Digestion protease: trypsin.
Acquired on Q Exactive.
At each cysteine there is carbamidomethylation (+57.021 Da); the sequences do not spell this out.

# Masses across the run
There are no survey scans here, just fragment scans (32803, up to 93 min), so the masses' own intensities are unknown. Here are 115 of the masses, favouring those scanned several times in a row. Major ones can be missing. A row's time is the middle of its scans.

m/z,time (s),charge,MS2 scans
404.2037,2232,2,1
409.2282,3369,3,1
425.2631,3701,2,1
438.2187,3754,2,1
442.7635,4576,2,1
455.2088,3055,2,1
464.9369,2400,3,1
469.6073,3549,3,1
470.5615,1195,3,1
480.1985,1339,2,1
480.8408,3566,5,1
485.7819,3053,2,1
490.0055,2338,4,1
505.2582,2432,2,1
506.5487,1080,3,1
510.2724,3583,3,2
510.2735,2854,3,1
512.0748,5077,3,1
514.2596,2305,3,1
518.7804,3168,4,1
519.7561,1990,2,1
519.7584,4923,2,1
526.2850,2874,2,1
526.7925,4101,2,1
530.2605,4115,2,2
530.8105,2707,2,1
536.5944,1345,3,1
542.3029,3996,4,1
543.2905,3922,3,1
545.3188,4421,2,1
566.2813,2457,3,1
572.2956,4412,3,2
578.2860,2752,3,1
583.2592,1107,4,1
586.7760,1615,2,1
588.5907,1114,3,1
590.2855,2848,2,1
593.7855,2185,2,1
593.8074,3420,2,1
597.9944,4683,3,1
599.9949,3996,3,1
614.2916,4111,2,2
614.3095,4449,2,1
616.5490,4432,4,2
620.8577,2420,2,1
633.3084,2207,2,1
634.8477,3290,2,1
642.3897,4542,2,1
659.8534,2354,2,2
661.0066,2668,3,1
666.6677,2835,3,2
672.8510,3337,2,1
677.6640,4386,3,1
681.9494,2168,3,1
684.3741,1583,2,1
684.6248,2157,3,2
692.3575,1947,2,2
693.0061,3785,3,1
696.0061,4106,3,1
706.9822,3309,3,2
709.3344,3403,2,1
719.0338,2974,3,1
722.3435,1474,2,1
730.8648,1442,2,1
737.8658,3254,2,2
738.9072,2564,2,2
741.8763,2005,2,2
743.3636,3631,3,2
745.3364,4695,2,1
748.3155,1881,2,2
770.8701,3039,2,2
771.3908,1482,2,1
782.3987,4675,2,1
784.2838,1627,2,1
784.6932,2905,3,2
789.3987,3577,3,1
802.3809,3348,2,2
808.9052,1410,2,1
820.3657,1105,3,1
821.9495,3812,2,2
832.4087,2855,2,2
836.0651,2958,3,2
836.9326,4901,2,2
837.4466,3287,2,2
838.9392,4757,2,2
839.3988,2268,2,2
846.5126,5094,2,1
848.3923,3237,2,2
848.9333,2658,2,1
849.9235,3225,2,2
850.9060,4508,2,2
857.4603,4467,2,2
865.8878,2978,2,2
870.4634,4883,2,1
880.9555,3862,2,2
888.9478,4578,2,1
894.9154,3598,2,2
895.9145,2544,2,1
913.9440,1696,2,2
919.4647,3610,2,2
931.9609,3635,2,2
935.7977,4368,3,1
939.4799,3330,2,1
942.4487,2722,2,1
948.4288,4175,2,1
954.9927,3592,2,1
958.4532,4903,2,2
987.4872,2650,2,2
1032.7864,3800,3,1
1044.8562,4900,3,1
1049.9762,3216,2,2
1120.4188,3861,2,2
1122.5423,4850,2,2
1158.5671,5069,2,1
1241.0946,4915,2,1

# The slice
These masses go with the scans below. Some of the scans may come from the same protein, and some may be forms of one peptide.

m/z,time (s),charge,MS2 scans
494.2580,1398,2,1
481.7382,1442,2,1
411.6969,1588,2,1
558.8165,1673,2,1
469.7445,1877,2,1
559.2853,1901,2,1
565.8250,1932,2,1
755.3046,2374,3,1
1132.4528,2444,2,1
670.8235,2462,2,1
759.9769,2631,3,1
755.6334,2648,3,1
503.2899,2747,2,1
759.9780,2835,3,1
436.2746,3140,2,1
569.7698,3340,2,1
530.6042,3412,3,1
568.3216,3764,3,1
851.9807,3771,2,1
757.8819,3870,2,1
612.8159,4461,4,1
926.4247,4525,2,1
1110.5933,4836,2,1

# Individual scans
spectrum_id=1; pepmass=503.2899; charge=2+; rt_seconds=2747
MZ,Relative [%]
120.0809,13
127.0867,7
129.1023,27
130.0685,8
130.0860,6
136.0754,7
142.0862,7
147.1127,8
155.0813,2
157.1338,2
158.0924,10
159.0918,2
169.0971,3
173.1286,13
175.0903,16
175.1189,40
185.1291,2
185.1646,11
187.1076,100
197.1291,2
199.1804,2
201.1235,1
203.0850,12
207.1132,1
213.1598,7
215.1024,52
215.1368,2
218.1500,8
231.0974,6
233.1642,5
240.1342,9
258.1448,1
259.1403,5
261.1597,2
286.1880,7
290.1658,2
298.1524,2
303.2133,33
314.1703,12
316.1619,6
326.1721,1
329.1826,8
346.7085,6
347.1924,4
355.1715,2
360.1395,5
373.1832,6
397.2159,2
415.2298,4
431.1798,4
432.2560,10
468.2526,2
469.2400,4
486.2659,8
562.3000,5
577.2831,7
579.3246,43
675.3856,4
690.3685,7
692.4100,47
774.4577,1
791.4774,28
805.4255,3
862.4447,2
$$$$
Candidate: DVVLFEKR
How sure: very high, 99%
Marked peaks:
a2 187.1076
b2 215.1024
y5 692.4100
y4 579.3246
y1 175.1189
y2 303.2133
y6 791.4774
imm. F 120.0809
b3 314.1703
int. VL-CO 185.1646
y1-NH3 158.0924
y3 432.2560
int. EK-H2O 240.1342
y2-NH3 286.1880
int. VL 213.1598
y5++ 346.7085
int. LF-CO 233.1642
y4-NH3 562.3000
y5-NH3 675.3856
y3-NH3 415.2298
int. LF 261.1597
y4++ 290.1658
int. EK 258.1448
y6-NH3 774.4577

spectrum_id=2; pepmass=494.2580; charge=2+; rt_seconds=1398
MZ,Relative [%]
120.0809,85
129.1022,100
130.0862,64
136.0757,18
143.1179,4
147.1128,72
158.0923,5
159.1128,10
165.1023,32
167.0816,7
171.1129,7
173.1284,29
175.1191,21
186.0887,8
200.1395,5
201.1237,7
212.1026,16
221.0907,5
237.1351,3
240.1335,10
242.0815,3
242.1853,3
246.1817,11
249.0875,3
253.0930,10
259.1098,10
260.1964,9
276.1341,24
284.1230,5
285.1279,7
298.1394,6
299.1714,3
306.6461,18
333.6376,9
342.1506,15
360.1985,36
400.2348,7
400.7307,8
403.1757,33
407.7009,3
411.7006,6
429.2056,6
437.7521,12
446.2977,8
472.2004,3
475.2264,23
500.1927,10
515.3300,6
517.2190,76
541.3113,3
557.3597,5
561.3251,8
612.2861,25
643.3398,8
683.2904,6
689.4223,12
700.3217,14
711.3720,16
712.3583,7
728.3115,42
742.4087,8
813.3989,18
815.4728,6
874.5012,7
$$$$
Candidate: RMDNPNIK
How sure: high, 90%
Marked peaks:
y1-H2O 129.1022
b4 517.2190
y1 147.1128
y1-NH3 130.0862
b6 728.3115
b3 403.1757
y7-H2O 813.3989
a6 700.3217
b4-NH3 500.1927
b4++ 259.1098
y2 260.1964
y2-H2O 242.1853

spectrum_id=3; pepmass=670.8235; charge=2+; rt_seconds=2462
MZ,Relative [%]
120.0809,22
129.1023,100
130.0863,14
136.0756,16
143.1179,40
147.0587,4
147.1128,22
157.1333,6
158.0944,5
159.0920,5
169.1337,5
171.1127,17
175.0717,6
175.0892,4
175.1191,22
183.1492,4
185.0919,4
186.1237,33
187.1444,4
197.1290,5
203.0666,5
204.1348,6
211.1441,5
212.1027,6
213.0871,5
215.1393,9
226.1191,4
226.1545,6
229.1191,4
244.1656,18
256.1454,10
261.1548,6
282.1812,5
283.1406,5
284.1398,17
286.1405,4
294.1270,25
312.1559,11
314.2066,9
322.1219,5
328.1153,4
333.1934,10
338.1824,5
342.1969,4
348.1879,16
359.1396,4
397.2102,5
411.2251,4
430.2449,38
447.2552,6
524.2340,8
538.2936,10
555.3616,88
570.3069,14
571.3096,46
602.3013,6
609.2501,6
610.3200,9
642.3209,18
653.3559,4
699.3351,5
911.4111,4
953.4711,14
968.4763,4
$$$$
Candidate: DSGKPVDPDPWK
How sure: high, 90%
Marked peaks:
y1-H2O 129.1023
y3 430.2449
y1 147.1128
y5 642.3209
b6-NH3++ 284.1398
y8 953.4711
y1-NH3 130.0863
y2 333.1934
a2 175.0717
imm. W 159.0920
b7 699.3351
b2 203.0666
b9 911.4111

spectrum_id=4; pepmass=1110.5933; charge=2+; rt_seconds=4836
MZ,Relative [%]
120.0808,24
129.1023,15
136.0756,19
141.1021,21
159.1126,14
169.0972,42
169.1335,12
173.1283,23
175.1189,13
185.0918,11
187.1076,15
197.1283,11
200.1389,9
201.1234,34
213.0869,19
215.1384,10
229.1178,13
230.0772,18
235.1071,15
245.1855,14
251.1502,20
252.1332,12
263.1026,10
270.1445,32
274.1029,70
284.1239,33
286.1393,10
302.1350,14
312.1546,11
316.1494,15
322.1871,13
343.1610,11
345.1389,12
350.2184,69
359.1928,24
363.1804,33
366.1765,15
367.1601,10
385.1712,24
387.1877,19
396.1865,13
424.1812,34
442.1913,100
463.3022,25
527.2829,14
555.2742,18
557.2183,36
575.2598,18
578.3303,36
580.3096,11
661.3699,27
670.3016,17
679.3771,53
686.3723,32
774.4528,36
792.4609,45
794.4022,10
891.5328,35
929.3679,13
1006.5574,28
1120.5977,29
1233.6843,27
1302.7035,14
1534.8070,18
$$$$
Candidate: VIHLDTLVDNLSVDPATGDIL
How sure: very high, 99%
Marked peaks:
int. PATGD 442.1913
int. TGD 274.1029
b3 350.2184
b6 679.3771
b7 792.4609
b7-H2O 774.4528
b5 578.3303
b8 891.5328
int. DPA 284.1239
y7 686.3723
int. PAT 270.1445
b10 1120.5977
b9 1006.5574
b11 1233.6843
b6-H2O 661.3699
b4 463.3022
int. DPAT 385.1712
int. TGDI 387.1877
int. PATGDI 555.2742
b14 1534.8070
int. HLD 366.1765
b12-H2O 1302.7035
int. SVD 302.1350
y2 245.1855
int. ATGD 345.1389
int. PAT-H2O 252.1332
int. VDP 312.1546
int. DNL 343.1610
int. GDI 286.1393

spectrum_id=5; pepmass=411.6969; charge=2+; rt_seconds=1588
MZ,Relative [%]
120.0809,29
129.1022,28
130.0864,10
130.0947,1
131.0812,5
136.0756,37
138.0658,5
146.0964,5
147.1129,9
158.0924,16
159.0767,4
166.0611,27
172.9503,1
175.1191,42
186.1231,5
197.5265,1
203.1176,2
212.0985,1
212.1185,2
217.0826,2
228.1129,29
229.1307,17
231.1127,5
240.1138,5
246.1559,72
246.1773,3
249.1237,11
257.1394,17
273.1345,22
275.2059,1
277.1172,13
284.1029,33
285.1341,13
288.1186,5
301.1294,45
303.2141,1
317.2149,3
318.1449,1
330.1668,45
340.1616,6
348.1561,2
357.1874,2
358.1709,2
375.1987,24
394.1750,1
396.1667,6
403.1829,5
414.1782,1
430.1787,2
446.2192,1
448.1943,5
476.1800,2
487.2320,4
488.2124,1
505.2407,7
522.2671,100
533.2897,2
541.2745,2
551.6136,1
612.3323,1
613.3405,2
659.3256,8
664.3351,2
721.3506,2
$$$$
Candidate: not identified

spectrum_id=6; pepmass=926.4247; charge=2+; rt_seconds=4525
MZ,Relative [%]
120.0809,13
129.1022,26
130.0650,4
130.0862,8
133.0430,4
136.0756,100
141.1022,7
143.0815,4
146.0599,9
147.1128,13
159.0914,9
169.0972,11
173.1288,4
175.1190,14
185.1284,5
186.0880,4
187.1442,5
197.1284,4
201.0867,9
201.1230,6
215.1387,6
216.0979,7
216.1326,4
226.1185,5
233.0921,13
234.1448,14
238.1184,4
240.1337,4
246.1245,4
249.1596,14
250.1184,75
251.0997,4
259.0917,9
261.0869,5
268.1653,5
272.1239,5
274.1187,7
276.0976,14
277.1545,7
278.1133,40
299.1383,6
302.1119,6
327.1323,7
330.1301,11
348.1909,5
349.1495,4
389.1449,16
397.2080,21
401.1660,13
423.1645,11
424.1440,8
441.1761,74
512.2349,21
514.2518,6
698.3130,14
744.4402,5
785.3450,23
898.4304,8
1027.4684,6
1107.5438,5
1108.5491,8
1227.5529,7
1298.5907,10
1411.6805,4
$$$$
Candidate: NYYIAAEEISWDYSK
How sure: very high, 99%
Marked peaks:
imm. Y 136.0756
a2 250.1184
b3 441.1761
b2 278.1133
y1-H2O 129.1022
y6 785.3450
y4 512.2349
y3 397.2080
int. SWD 389.1449
y5 698.3130
y2 234.1448
int. YI-CO 249.1596
int. AAEE 401.1660
y1 147.1128
b3-H2O 423.1645
int. AEE 330.1301
y11 1298.5907
int. AE 201.0867
imm. W 159.0914
int. EE 259.0917
y7 898.4304
y1-NH3 130.0862
int. SW 274.1187
int. YI 277.1545
int. YY 327.1323
y10 1227.5529
int. YY-CO 299.1383
int. IS 201.1230
y8 1027.4684
int. WD 302.1119
int. AAE 272.1239
b2-NH3 261.0869
int. YIA 348.1909
int. IA 185.1284
int. SW-CO 246.1245
y2-H2O 216.1326
int. AA 143.0815
y12 1411.6805
int. IS-CO 173.1288

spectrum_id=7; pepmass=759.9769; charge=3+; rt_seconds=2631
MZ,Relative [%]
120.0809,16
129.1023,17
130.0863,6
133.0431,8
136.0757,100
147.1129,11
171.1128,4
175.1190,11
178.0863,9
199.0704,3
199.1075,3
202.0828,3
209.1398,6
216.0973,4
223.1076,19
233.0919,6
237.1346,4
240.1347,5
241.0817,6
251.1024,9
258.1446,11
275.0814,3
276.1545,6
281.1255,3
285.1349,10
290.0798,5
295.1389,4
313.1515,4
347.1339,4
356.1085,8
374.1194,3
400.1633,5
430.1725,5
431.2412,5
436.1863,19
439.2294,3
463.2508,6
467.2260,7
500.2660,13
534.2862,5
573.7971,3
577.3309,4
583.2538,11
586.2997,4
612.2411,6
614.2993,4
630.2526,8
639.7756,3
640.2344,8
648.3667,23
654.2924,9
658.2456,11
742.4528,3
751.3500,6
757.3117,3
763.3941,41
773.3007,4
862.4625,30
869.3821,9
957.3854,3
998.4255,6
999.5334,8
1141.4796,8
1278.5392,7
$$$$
Candidate: YSNPTNCYHE(me)ESQAFCEK
How sure: high, 85%
Marked peaks:
imm. Y 136.0757
a2 223.1076
y3 436.1863
y1-H2O 129.1023
imm. F 120.0809
y4 583.2538
y2-H2O 258.1446
y1 147.1129
b2 251.1024
y5 654.2924
y7 869.3821
y9 1141.4796
imm. C(cam) 133.0431
y10 1278.5392
y2 276.1545
y8 998.4255
y1-NH3 130.0863
b2-H2O 233.0919
int. CE 290.0798
int. PT-CO 171.1128
int. PTNCYH 773.3007
int. TN 216.0973
int. NPT-H2O 295.1389
int. NPT 313.1515
b3-H2O 347.1339
int. SN 202.0828
y15++ 957.3854
int. PT 199.1075
y10++ 639.7756
int. NC 275.0814
int. HE(me) 281.1255

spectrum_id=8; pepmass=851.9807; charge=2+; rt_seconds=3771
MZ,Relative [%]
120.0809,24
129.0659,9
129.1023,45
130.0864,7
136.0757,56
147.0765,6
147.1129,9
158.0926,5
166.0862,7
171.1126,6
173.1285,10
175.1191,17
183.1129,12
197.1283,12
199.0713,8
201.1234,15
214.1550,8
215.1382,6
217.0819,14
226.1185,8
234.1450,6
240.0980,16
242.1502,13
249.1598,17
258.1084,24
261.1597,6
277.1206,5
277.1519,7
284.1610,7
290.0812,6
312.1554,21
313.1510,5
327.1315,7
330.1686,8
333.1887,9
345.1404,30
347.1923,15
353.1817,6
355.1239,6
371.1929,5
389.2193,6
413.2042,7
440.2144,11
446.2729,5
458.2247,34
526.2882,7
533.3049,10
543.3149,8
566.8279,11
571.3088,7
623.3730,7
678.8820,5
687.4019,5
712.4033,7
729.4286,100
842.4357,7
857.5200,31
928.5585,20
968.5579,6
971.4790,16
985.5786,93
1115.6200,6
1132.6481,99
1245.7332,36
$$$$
Candidate: LSEQLFGAKPVSLTGR
How sure: very high, 99%
Marked peaks:
y7 729.4286
y11 1132.6481
y10 985.5786
y12 1245.7332
b4 458.2247
y8 857.5200
int. SEQ 345.1404
imm. F 120.0809
int. EQ 258.1084
b3-H2O 312.1554
y9 928.5585
y1 175.1191
int. EQ-H2O 240.0980
b2 201.1234
int. SE 217.0819
int. QL 242.1502
b2-H2O 183.1129
int. PV 197.1283
b4-H2O 440.2144
y11++ 566.8279
y5 533.3049
a2 173.1285
y3 333.1887
int. GA 129.0659
a5 543.3149
int. SE-H2O 199.0713
b3 330.1686
int. QL-CO 214.1550
y7-NH3 712.4033
y12++ 623.3730
int. PVS 284.1610
int. SEQ-H2O 327.1315
b5 571.3088
int. QLF 389.2193
y10-NH3 968.5579
int. EQL-H2O 353.1817
int. LT 215.1382
int. LF 261.1597
y11-NH3 1115.6200
y13++ 687.4019
y13-NH3++ 678.8820
y4 446.2729
y1-NH3 158.0926
int. EQL 371.1929

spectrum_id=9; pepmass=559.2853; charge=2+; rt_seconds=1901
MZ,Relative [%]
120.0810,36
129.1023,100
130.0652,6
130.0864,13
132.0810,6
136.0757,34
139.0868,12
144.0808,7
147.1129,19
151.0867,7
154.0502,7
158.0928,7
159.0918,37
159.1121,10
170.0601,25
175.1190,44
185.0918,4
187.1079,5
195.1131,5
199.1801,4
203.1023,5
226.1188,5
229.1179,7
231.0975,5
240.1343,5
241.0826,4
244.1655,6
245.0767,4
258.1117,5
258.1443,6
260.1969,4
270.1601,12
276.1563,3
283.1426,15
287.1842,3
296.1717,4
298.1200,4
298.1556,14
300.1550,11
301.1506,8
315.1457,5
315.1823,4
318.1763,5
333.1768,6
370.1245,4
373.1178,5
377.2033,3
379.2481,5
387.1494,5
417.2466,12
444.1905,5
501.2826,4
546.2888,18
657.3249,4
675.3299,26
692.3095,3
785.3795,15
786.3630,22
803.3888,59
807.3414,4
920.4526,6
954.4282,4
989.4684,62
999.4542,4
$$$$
Candidate: KWQEEVE(me)R
How sure: high, 90%
Marked peaks:
y7 989.4684
y6 803.3888
y1 175.1190
imm. W 159.0918
y5 675.3299
y6-NH3 786.3630
y4 546.2888
y6-H2O 785.3795
b2-NH3 298.1556
y3 417.2466
y2-NH3 301.1506
y1-NH3 158.0928
int. EV 229.1179
int. QEE 387.1494
int. WQ 315.1457
y2 318.1763
int. WQE 444.1905
b2 315.1823
y5-H2O 657.3249
a2 287.1842

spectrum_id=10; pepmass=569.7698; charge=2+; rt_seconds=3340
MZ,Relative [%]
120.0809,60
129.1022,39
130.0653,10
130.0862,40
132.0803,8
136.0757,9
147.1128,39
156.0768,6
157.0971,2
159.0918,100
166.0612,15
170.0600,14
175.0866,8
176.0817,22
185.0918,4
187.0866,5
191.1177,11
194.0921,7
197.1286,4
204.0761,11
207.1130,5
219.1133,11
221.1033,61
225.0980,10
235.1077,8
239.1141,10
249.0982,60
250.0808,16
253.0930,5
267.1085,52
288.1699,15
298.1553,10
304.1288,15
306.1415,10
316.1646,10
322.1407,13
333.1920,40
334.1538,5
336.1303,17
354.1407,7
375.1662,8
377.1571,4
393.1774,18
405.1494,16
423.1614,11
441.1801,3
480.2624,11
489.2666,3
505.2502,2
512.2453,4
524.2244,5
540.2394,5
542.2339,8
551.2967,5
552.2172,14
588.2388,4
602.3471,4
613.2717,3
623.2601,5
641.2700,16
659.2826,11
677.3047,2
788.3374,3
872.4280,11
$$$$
Candidate: EHSSFAFWK
How sure: very high, 99%
Marked peaks:
imm. W 159.0918
b2-H2O 249.0982
imm. F 120.0809
b2 267.1085
y2 333.1920
y1-NH3 130.0862
y1 147.1128
y1-H2O 129.1022
int. SSFA 393.1774
b3-H2O 336.1303
b6-H2O 641.2700
int. SSF-H2O 304.1288
int. SSF 322.1407
b6 659.2826
int. FA 219.1133
y3 480.2624
int. FA-CO 191.1177
b4-H2O 423.1614
y7 872.4280
y2-NH3 316.1646
int. HS 225.0980
a2 239.1141
int. SF 235.1077
b3 354.1407
int. FW 334.1538
y4 551.2967
int. SF-CO 207.1130
b5 588.2388
b4 441.1801
b7-H2O 788.3374
y8++ 505.2502

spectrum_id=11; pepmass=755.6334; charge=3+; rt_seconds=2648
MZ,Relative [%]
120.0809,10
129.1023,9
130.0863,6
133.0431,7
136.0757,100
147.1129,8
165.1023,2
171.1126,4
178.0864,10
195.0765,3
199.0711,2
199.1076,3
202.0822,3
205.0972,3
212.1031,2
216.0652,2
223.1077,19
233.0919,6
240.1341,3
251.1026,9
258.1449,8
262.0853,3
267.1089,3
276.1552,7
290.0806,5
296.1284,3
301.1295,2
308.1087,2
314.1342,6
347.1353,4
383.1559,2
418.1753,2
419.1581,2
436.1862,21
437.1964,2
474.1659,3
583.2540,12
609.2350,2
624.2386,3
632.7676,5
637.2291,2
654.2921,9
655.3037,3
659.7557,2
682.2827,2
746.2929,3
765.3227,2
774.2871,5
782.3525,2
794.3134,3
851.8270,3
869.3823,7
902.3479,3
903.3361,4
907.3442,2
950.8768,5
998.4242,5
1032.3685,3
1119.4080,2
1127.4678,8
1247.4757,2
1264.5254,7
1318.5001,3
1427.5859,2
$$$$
Compared with scan 7, this peptide measures about 13.03 Da lighter. The peaks in common include that scan's b2, y1, y2, y3, y4, y5, y7 and y8. Moved by the same mass, divided by the ion's charge: scan 7's y15++ to 950.8768.
Candidate: YSNPTN(deam)CYHEESQAFCEK
How sure: very high, 99%
Marked peaks:
imm. Y 136.0757
y3 436.1862
a2 223.1077
y4 583.2540
imm. F 120.0809
b2 251.1026
y5 654.2921
y1-H2O 129.1023
y1 147.1129
y9 1127.4678
y2-H2O 258.1449
imm. C(cam) 133.0431
y7 869.3823
y10 1264.5254
y2 276.1552
y1-NH3 130.0863
int. PTN(deam) 314.1342
b2-H2O 233.0919
y8 998.4242
y15++ 950.8768
int. CE 290.0806
y10++ 632.7676
int. PTN(deam)CYH 774.2871
int. PT-CO 171.1126
b3-H2O 347.1353
y14++ 902.3479
y13++ 851.8270
int. PTN(deam)C 474.1659
y12++ 794.3134
int. CE-CO 262.0853
int. PT 199.1076
int. SN 202.0822
int. HE 267.1089
y6-NH3 765.3227
int. PTN(deam)CY 637.2291
int. NP 212.1031
int. YH 301.1295
y3-H2O 418.1753
int. FC 308.1087
y6 782.3525
y3-NH3 419.1581
y11 1427.5859

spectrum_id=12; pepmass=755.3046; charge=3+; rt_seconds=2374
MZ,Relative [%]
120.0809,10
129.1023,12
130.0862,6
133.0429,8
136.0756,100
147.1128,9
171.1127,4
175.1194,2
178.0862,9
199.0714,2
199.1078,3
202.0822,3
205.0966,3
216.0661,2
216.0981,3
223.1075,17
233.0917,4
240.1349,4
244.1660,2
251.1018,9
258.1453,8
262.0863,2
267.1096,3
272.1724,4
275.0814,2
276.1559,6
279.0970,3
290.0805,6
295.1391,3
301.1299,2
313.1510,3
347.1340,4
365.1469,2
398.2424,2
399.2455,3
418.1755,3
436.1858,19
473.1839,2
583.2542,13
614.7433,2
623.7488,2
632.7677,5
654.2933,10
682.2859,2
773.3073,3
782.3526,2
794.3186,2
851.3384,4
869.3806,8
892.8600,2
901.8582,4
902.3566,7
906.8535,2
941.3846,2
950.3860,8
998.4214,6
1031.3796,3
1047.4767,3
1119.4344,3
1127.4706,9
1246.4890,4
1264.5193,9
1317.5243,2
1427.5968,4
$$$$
Relative to scan 11, the neutral mass is about 0.99 Da lighter. The peaks in common include that scan's y6, y7, y8, y9, y10, y10++, y11 and y12++. Shifted by that mass, divided by the ion's charge: that scan's y13++ to 851.3384, y14++ to 901.8582, y15++ to 950.3860.
Candidate: YSNPTNCYHEESQAFCEK
How sure: very high, 99%
Marked peaks:
imm. Y 136.0756
y3 436.1858
a2 223.1075
y4 583.2542
y1-H2O 129.1023
imm. F 120.0809
y5 654.2933
y1 147.1128
b2 251.1018
y10 1264.5193
y9 1127.4706
y15++ 950.3860
y2-H2O 258.1453
y7 869.3806
imm. C(cam) 133.0429
y14++ iso1 902.3566
y2 276.1559
y8 998.4214
y1-NH3 130.0862
int. CE 290.0805
y10++ 632.7677
b2-H2O 233.0917
y13++ 851.3384
int. PT-CO 171.1127
y11 1427.5968
b3-H2O 347.1340
y14++ 901.8582
int. PTNCYH 773.3073
int. TN 216.0981
y3-H2O 418.1755
int. SN 202.0822
int. PT 199.1078
int. NPT 313.1510
int. NPT-H2O 295.1391
int. HE 267.1096
b9-H2O 1119.4344
int. YH 301.1299
b3 365.1469
int. CE-CO 262.0863
y15-H2O++ 941.3846
y12++ 794.3186
int. NC 275.0814
y6 782.3526
y14-H2O++ 892.8600
int. PTNC 473.1839

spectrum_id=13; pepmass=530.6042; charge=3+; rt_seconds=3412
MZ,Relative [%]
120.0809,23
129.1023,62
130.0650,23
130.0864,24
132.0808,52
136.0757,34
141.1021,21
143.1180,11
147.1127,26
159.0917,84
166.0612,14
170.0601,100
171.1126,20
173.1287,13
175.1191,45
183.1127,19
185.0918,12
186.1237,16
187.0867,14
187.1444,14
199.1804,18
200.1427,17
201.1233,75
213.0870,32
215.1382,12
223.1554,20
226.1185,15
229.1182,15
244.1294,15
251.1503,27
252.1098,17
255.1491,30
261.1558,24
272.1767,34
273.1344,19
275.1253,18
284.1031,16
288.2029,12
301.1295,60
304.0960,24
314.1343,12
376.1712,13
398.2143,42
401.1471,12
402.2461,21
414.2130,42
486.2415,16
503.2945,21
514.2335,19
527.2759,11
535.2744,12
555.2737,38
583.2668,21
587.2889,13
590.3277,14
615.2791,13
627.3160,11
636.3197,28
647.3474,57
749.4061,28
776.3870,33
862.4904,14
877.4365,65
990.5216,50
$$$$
Candidate: WIYHLTEGSTNLR
How sure: high, 90%
Marked peaks:
imm. W 159.0917
y8 877.4365
y6 647.3474
y9 990.5216
y1 175.1191
int. IYH 414.2130
a2 272.1767
imm. Y 136.0757
y7 776.3870
y3 402.2461
y4 503.2945
y5 590.3277
y2 288.2029

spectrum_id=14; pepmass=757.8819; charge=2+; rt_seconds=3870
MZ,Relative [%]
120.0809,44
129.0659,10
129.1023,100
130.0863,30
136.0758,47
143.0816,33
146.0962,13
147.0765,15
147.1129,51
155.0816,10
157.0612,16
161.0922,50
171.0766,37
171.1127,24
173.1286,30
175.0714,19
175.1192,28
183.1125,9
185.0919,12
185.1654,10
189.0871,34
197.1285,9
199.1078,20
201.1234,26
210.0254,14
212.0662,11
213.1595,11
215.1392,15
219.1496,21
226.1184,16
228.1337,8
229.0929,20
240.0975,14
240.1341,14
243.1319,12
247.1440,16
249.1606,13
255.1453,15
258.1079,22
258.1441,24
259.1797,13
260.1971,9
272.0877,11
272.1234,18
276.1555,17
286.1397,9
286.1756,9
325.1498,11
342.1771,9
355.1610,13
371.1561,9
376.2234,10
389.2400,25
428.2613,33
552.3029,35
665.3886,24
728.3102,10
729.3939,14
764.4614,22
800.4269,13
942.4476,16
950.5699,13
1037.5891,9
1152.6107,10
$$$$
Candidate: TSSSDSSVVLYLEK
How sure: very high, 99%
Marked peaks:
y1-H2O 129.1023
y1 147.1129
a2 161.0922
imm. Y 136.0758
b2-H2O 171.0766
y4 552.3029
b2 189.0871
y1-NH3 130.0863
y3 389.2400
y5 665.3886
y2-H2O 258.1441
y6 764.4614
b3-H2O 258.1079
y2 276.1555
int. VLY 376.2234
y10 1152.6107
y9 1037.5891
int. SVV 286.1756

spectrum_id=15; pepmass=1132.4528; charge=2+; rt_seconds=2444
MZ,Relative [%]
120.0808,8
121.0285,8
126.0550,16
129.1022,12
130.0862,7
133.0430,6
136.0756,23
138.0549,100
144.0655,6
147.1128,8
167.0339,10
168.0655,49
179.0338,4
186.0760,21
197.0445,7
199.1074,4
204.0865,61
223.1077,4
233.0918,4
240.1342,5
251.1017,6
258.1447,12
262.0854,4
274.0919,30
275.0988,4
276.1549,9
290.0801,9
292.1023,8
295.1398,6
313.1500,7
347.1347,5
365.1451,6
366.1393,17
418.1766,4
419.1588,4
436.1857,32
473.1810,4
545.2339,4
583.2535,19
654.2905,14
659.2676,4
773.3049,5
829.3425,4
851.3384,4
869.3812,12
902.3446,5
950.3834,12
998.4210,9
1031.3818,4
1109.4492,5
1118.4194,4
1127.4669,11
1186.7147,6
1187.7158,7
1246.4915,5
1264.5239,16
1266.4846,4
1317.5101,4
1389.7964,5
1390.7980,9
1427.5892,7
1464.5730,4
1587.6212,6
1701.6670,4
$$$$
Same neutral mass as scan 12, at another charge. Shared peaks include scan 12's y5, y7, y8, y9, y10, y11, y13++ and y15++.
Candidate: YSNPTNCYHEESQAFCEK
How sure: very high, 99%
Marked peaks:
y3 436.1857
imm. Y 136.0756
y4 583.2535
y10 1264.5239
y5 654.2905
y2-H2O 258.1447
y7 869.3812
y15++ 950.3834
y1-H2O 129.1022
y9 1127.4669
y8 998.4210
y2 276.1549
y1 147.1128
imm. F 120.0808
y1-NH3 130.0862
int. NPT 313.1500
y11 1427.5892
imm. C(cam) 133.0430
int. NPT-H2O 295.1398
b2 251.1017
y12 1587.6212
b3 365.1451
b3-H2O 347.1347
int. PTNCYH 773.3049
y9-H2O 1109.4492
y3-H2O 418.1766
a2 223.1077
b10 1266.4846
y13 1701.6670
int. PTNC 473.1810
b2-H2O 233.0918
y13++ 851.3384
b5-H2O 545.2339
y3-NH3 419.1588

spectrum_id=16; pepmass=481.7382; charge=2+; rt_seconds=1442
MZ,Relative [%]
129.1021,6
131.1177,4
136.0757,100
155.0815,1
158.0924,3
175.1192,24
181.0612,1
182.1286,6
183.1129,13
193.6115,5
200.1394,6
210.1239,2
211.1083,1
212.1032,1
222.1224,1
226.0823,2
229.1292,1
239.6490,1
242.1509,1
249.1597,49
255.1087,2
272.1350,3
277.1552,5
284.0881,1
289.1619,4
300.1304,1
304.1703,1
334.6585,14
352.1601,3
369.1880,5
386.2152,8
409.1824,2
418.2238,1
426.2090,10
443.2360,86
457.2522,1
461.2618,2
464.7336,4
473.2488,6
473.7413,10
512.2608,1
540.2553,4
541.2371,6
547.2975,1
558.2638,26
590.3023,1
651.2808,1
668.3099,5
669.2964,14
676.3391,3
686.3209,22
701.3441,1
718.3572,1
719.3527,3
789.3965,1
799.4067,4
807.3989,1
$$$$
Candidate: YLQN(deam)GPNR
How sure: very high, 99%
Marked peaks:
imm. Y 136.0757
y4 443.2360
a2 249.1597
y5 558.2638
y1 175.1192
y6 686.3209
y6-NH3 669.2964
y4-NH3 426.2090
y3 386.2152
y5-NH3 541.2371
b2 277.1552
y3-NH3 369.1880
y2 289.1619
y7 799.4067
y1-NH3 158.0924
y2-NH3 272.1350
int. PN 212.1032
y4++ 222.1224
int. LQ 242.1509
int. GP 155.0815

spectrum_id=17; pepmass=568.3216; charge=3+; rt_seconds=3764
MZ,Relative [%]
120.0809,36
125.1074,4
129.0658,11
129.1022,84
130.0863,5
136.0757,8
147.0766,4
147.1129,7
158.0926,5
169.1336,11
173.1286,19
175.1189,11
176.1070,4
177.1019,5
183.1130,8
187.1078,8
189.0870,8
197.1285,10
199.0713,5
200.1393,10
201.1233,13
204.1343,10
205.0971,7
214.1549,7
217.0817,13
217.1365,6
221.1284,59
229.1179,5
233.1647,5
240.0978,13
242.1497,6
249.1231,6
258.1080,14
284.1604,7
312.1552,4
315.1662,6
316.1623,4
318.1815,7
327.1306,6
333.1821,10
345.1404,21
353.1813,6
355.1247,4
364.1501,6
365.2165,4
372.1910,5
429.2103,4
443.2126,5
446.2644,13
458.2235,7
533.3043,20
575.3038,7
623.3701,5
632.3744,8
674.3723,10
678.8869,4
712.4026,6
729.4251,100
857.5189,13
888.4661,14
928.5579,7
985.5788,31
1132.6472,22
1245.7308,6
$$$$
Same neutral mass as scan 8, in a different charge state and at about the same time. Recurring here: scan 8's y5, y7, y8, y9, y10, y11, y12 and y12++.
Candidate: LSEQLFGAKPVSLTGR
How sure: very high, 99%
Marked peaks:
y7 729.4251
imm. F 120.0809
y10 985.5788
y11 1132.6472
int. SEQ 345.1404
y5 533.3043
a2 173.1286
int. EQ 258.1080
int. EQ-H2O 240.0978
int. SE 217.0817
b2 201.1233
y8 857.5189
y1 175.1189
int. GA 129.0658
int. PV-CO 169.1336
int. AK 200.1393
int. PV 197.1285
b2-H2O 183.1130
y6 632.3744
int. VS 187.1078
int. SE-CO 189.0870
int. FG 205.0971
int. QL-CO 214.1549
y9 928.5579
int. LFG 318.1815
b4 458.2235
int. PVS 284.1604
y12 1245.7308
int. QL 242.1497
int. SEQ-H2O 327.1306
y7-NH3 712.4026
y12++ 623.3701
int. SE-H2O 199.0713
y1-NH3 158.0926
int. FG-CO 177.1019
b3-H2O 312.1552
y7++ 365.2165
y3-NH3 316.1623
y13-NH3++ 678.8869

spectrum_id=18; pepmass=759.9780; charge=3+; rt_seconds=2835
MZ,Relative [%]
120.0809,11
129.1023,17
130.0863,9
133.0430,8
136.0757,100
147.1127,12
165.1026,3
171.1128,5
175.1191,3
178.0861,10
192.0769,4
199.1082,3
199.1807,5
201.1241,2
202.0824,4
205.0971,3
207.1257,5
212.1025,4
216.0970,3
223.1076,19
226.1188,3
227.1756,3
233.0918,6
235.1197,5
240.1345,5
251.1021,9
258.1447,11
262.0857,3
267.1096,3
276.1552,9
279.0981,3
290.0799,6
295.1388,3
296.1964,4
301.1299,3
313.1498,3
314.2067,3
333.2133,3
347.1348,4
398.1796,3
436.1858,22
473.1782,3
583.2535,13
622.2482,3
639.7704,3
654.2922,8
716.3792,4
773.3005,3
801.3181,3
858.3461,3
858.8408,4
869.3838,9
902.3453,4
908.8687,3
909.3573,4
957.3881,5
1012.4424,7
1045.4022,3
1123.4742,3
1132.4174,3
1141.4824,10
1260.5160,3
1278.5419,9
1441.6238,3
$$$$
Same precursor as scan 7, but 3 min later. A modification may sit on another residue here, which would move the fragments between the two sites. Recurring here: that scan's y3, y4, y5, y7, y9, y10, y10++ and y15++.
Candidate: YSNPTNCYHEE(me)SQAFCEK
How sure: high, 85%
Marked peaks:
imm. Y 136.0757
y3 436.1858
a2 223.1076
y1-H2O 129.1023
y4 583.2535
y1 147.1127
y2-H2O 258.1447
imm. F 120.0809
y9 1141.4824
y1-NH3 130.0863
y7 869.3838
y10 1278.5419
y2 276.1552
b2 251.1021
y5 654.2922
imm. C(cam) 133.0430
y8 1012.4424
b2-H2O 233.0918
int. CE 290.0799
y15++ 957.3881
int. PT-CO 171.1128
b3-H2O 347.1348
int. NP 212.1025
int. SN 202.0824
y13++ iso1 858.8408
y10++ 639.7704
int. NPT-H2O 295.1388
int. NPT 313.1498
int. TN 216.0970
int. PTNCYH 773.3005
y14++ 908.8687
int. PTNC 473.1782
y10-H2O 1260.5160
y12++ 801.3181
int. PT 199.1082
y11 1441.6238
y13++ 858.3461
int. HE 267.1096
int. YH 301.1299
int. CE-CO 262.0857
y9-H2O 1123.4742

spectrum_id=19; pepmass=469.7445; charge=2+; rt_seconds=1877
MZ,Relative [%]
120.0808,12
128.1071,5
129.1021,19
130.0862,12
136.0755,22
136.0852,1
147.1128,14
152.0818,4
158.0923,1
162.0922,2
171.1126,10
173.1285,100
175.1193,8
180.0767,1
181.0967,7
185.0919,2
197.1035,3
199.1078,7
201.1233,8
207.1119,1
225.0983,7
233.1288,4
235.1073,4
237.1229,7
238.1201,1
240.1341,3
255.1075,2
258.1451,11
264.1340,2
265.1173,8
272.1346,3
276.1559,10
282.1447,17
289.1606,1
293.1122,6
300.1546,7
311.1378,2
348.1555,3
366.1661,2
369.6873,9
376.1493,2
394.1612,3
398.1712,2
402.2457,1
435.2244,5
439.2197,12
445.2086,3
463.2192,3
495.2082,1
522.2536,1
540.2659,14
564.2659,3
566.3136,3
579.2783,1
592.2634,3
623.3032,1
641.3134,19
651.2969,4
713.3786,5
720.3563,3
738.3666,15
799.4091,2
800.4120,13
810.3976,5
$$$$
Candidate: SLPTTYEK
How sure: very high, 99%
Marked peaks:
a2 173.1285
imm. Y 136.0755
y1-H2O 129.1021
y5 641.3134
int. PTT-H2O 282.1447
y6 738.3666
y1 147.1128
y4 540.2659
y3 439.2197
y1-NH3 130.0862
y2-H2O 258.1451
int. PT-CO 171.1126
y2 276.1559
y6++ 369.6873
int. TY 265.1173
b2 201.1233
int. PTT 300.1546
int. PT 199.1078
int. PT-H2O 181.0967
int. TY-CO 237.1229
int. YE 293.1122
int. TYE 394.1612
int. TTY-H2O 348.1555
y6-H2O 720.3563
int. PTTY 463.2192
int. PTTYE 592.2634
int. TYE-H2O 376.1493
int. TTY 366.1661
y4-H2O 522.2536
y5-H2O 623.3032
int. TTYE 495.2082

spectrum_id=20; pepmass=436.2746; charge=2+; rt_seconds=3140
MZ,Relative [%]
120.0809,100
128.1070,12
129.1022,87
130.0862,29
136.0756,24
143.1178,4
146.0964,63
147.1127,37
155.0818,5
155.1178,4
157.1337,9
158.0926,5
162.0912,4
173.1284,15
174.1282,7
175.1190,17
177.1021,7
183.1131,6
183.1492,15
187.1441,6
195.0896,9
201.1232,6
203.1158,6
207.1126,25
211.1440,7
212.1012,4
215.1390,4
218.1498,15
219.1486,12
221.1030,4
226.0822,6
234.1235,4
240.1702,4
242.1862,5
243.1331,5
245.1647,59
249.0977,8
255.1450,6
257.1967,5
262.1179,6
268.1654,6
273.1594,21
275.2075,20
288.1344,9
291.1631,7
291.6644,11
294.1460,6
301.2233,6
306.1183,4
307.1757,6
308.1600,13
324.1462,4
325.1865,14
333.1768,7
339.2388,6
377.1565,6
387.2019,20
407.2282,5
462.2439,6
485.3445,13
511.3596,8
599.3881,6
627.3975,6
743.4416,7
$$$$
Candidate: (+26)-VFNPIKK
How sure: high, 85%
Marked peaks:
imm. F 120.0809
y1-H2O 129.1022
a2 245.1647
y1 147.1127
y1-NH3 130.0862
b2 273.1594
b3 387.2019
y2 275.2075
int. NPI 325.1865
y4 485.3445
int. PIK 339.2388
y5 599.3881
y2-H2O 257.1967

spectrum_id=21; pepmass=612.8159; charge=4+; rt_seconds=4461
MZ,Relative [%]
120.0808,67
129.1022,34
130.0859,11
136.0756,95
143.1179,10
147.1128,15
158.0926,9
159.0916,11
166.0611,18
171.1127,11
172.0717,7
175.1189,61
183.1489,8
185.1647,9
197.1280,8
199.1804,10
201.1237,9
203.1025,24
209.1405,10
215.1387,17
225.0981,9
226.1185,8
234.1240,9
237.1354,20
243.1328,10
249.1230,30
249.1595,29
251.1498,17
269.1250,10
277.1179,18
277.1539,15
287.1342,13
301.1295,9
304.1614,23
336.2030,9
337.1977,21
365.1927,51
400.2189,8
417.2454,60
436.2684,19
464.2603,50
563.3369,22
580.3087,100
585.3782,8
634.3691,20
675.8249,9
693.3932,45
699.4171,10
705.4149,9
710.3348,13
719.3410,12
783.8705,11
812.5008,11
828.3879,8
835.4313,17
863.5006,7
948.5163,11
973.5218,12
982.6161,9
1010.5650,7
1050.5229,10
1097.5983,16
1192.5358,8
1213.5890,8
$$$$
Candidate: GAVHVVAAETDYHSFAVLYLER at M+1
How sure: very high, 99%
Marked peaks:
y4 580.3087
imm. Y 136.0756
imm. F 120.0808
y1 175.1189
y3 417.2454
b4 365.1927
b5 464.2603
y5 693.3932
int. LY-CO 249.1595
y2 304.1614
a4 337.1977
int. VH 237.1354
b7 634.3691
a5 436.2684
int. LE-CO 215.1387
y9 1097.5983
int. LY 277.1539
y2-NH3 287.1342
b14-H2O++ 710.3348
b14++ 719.3410
b15-H2O++ 783.8705
int. AV 171.1127
b11 1050.5229
int. VH-CO 209.1405
int. AV-CO 143.1179
int. LE 243.1328
int. HS 225.0981
y1-NH3 158.0926
int. VHV 336.2030
b13++ 675.8249
int. YH 301.1295
b16++ 828.3879
b12 1213.5890
y3-NH3 400.2189
y7 863.5006
y8 1010.5650

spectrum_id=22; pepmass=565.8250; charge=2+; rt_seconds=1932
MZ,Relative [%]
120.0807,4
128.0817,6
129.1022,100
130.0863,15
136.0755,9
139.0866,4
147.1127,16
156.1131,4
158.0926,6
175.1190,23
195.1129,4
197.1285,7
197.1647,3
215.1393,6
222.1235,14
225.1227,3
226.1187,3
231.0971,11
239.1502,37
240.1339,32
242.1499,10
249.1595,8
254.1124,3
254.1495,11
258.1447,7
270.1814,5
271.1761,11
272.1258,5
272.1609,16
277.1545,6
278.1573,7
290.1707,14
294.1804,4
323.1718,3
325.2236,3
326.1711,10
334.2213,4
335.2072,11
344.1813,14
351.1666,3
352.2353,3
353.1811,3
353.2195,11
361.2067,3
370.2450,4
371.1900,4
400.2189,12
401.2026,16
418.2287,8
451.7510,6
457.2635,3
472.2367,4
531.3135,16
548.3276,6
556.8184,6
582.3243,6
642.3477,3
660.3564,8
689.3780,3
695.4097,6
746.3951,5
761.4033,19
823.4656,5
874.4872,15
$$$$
Candidate: QKLTELQE(me)K
How sure: high, 90%
Marked peaks:
y1-H2O 129.1022
b2-H2O 239.1502
b2-NH3 240.1339
y6 761.4033
y1 147.1127
y4 531.3135
y3-NH3 401.2026
y2-H2O 272.1609
y7 874.4872
y1-NH3 130.0863
int. LTE 344.1813
y2 290.1707
y3-H2O 400.2189
b3-NH3 353.2195
int. TE 231.0971
int. LQ 242.1499
int. LTE-H2O 326.1711
y5 660.3564
y3 418.2287
int. LT-H2O 197.1285
precursor-H2O++ 556.8184
b6-H2O 695.4097
int. LT 215.1393
b5-H2O 582.3243
b7-H2O 823.4656
int. QE(me) 272.1258
int. TELQ 472.2367
b3 370.2450
int. ELQ 371.1900
int. ELQ-H2O 353.1811
int. LTEL 457.2635
y5-H2O 642.3477
b3-H2O 352.2353
int. QE(me)-H2O 254.1124

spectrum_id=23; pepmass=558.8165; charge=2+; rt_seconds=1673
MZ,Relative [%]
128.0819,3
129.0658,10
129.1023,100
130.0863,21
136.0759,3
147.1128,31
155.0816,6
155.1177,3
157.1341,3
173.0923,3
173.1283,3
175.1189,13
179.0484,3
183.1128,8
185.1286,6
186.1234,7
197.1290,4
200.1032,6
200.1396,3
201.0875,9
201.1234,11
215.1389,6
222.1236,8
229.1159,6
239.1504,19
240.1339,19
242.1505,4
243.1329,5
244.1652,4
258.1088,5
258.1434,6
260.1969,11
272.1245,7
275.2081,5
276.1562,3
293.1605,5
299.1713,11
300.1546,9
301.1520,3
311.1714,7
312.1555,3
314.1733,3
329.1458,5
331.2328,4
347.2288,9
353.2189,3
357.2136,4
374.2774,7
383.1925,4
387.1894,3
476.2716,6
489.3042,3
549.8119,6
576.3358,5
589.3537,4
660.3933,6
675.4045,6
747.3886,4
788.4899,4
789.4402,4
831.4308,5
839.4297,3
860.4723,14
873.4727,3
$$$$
Against scan 22, this peptide measures about 14.02 Da lighter. Shared peaks include that scan's y1. Shifted by that mass: scan 22's y2 to 276.1562, y6 to 747.3886, y7 to 860.4723.
Candidate: QKLTELQEK
How sure: very high, 99%
Marked peaks:
y1-H2O 129.1023
y1 147.1128
y1-NH3 130.0863
b2-NH3 240.1339
b2-H2O 239.1504
y7 860.4723
y2-H2O 258.1434
precursor-H2O++ 549.8119
y6 747.3886
b6++ 357.2136
y3-NH3 387.1894
y2 276.1562
b3-NH3 353.2189

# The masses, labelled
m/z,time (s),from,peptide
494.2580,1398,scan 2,RMDNPNIK
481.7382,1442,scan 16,YLQN(deam)GPNR
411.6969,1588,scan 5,no label
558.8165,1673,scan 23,QKLTELQEK
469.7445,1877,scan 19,SLPTTYEK
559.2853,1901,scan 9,KWQEEVE(me)R
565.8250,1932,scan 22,QKLTELQE(me)K
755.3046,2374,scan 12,YSNPTNCYHEESQAFCEK
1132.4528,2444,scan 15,YSNPTNCYHEESQAFCEK
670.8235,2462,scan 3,DSGKPVDPDPWK
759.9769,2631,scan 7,YSNPTNCYHE(me)ESQAFCEK
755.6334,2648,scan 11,YSNPTN(deam)CYHEESQAFCEK
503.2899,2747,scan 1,DVVLFEKR
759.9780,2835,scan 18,YSNPTNCYHEE(me)SQAFCEK
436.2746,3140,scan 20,(+26)-VFNPIKK
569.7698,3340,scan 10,EHSSFAFWK
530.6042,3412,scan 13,WIYHLTEGSTNLR
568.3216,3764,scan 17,LSEQLFGAKPVSLTGR
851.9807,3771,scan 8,LSEQLFGAKPVSLTGR
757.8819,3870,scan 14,TSSSDSSVVLYLEK
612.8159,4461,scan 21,GAVHVVAAETDYHSFAVLYLER at M+1
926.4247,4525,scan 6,NYYIAAEEISWDYSK
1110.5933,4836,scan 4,VIHLDTLVDNLSVDPATGDIL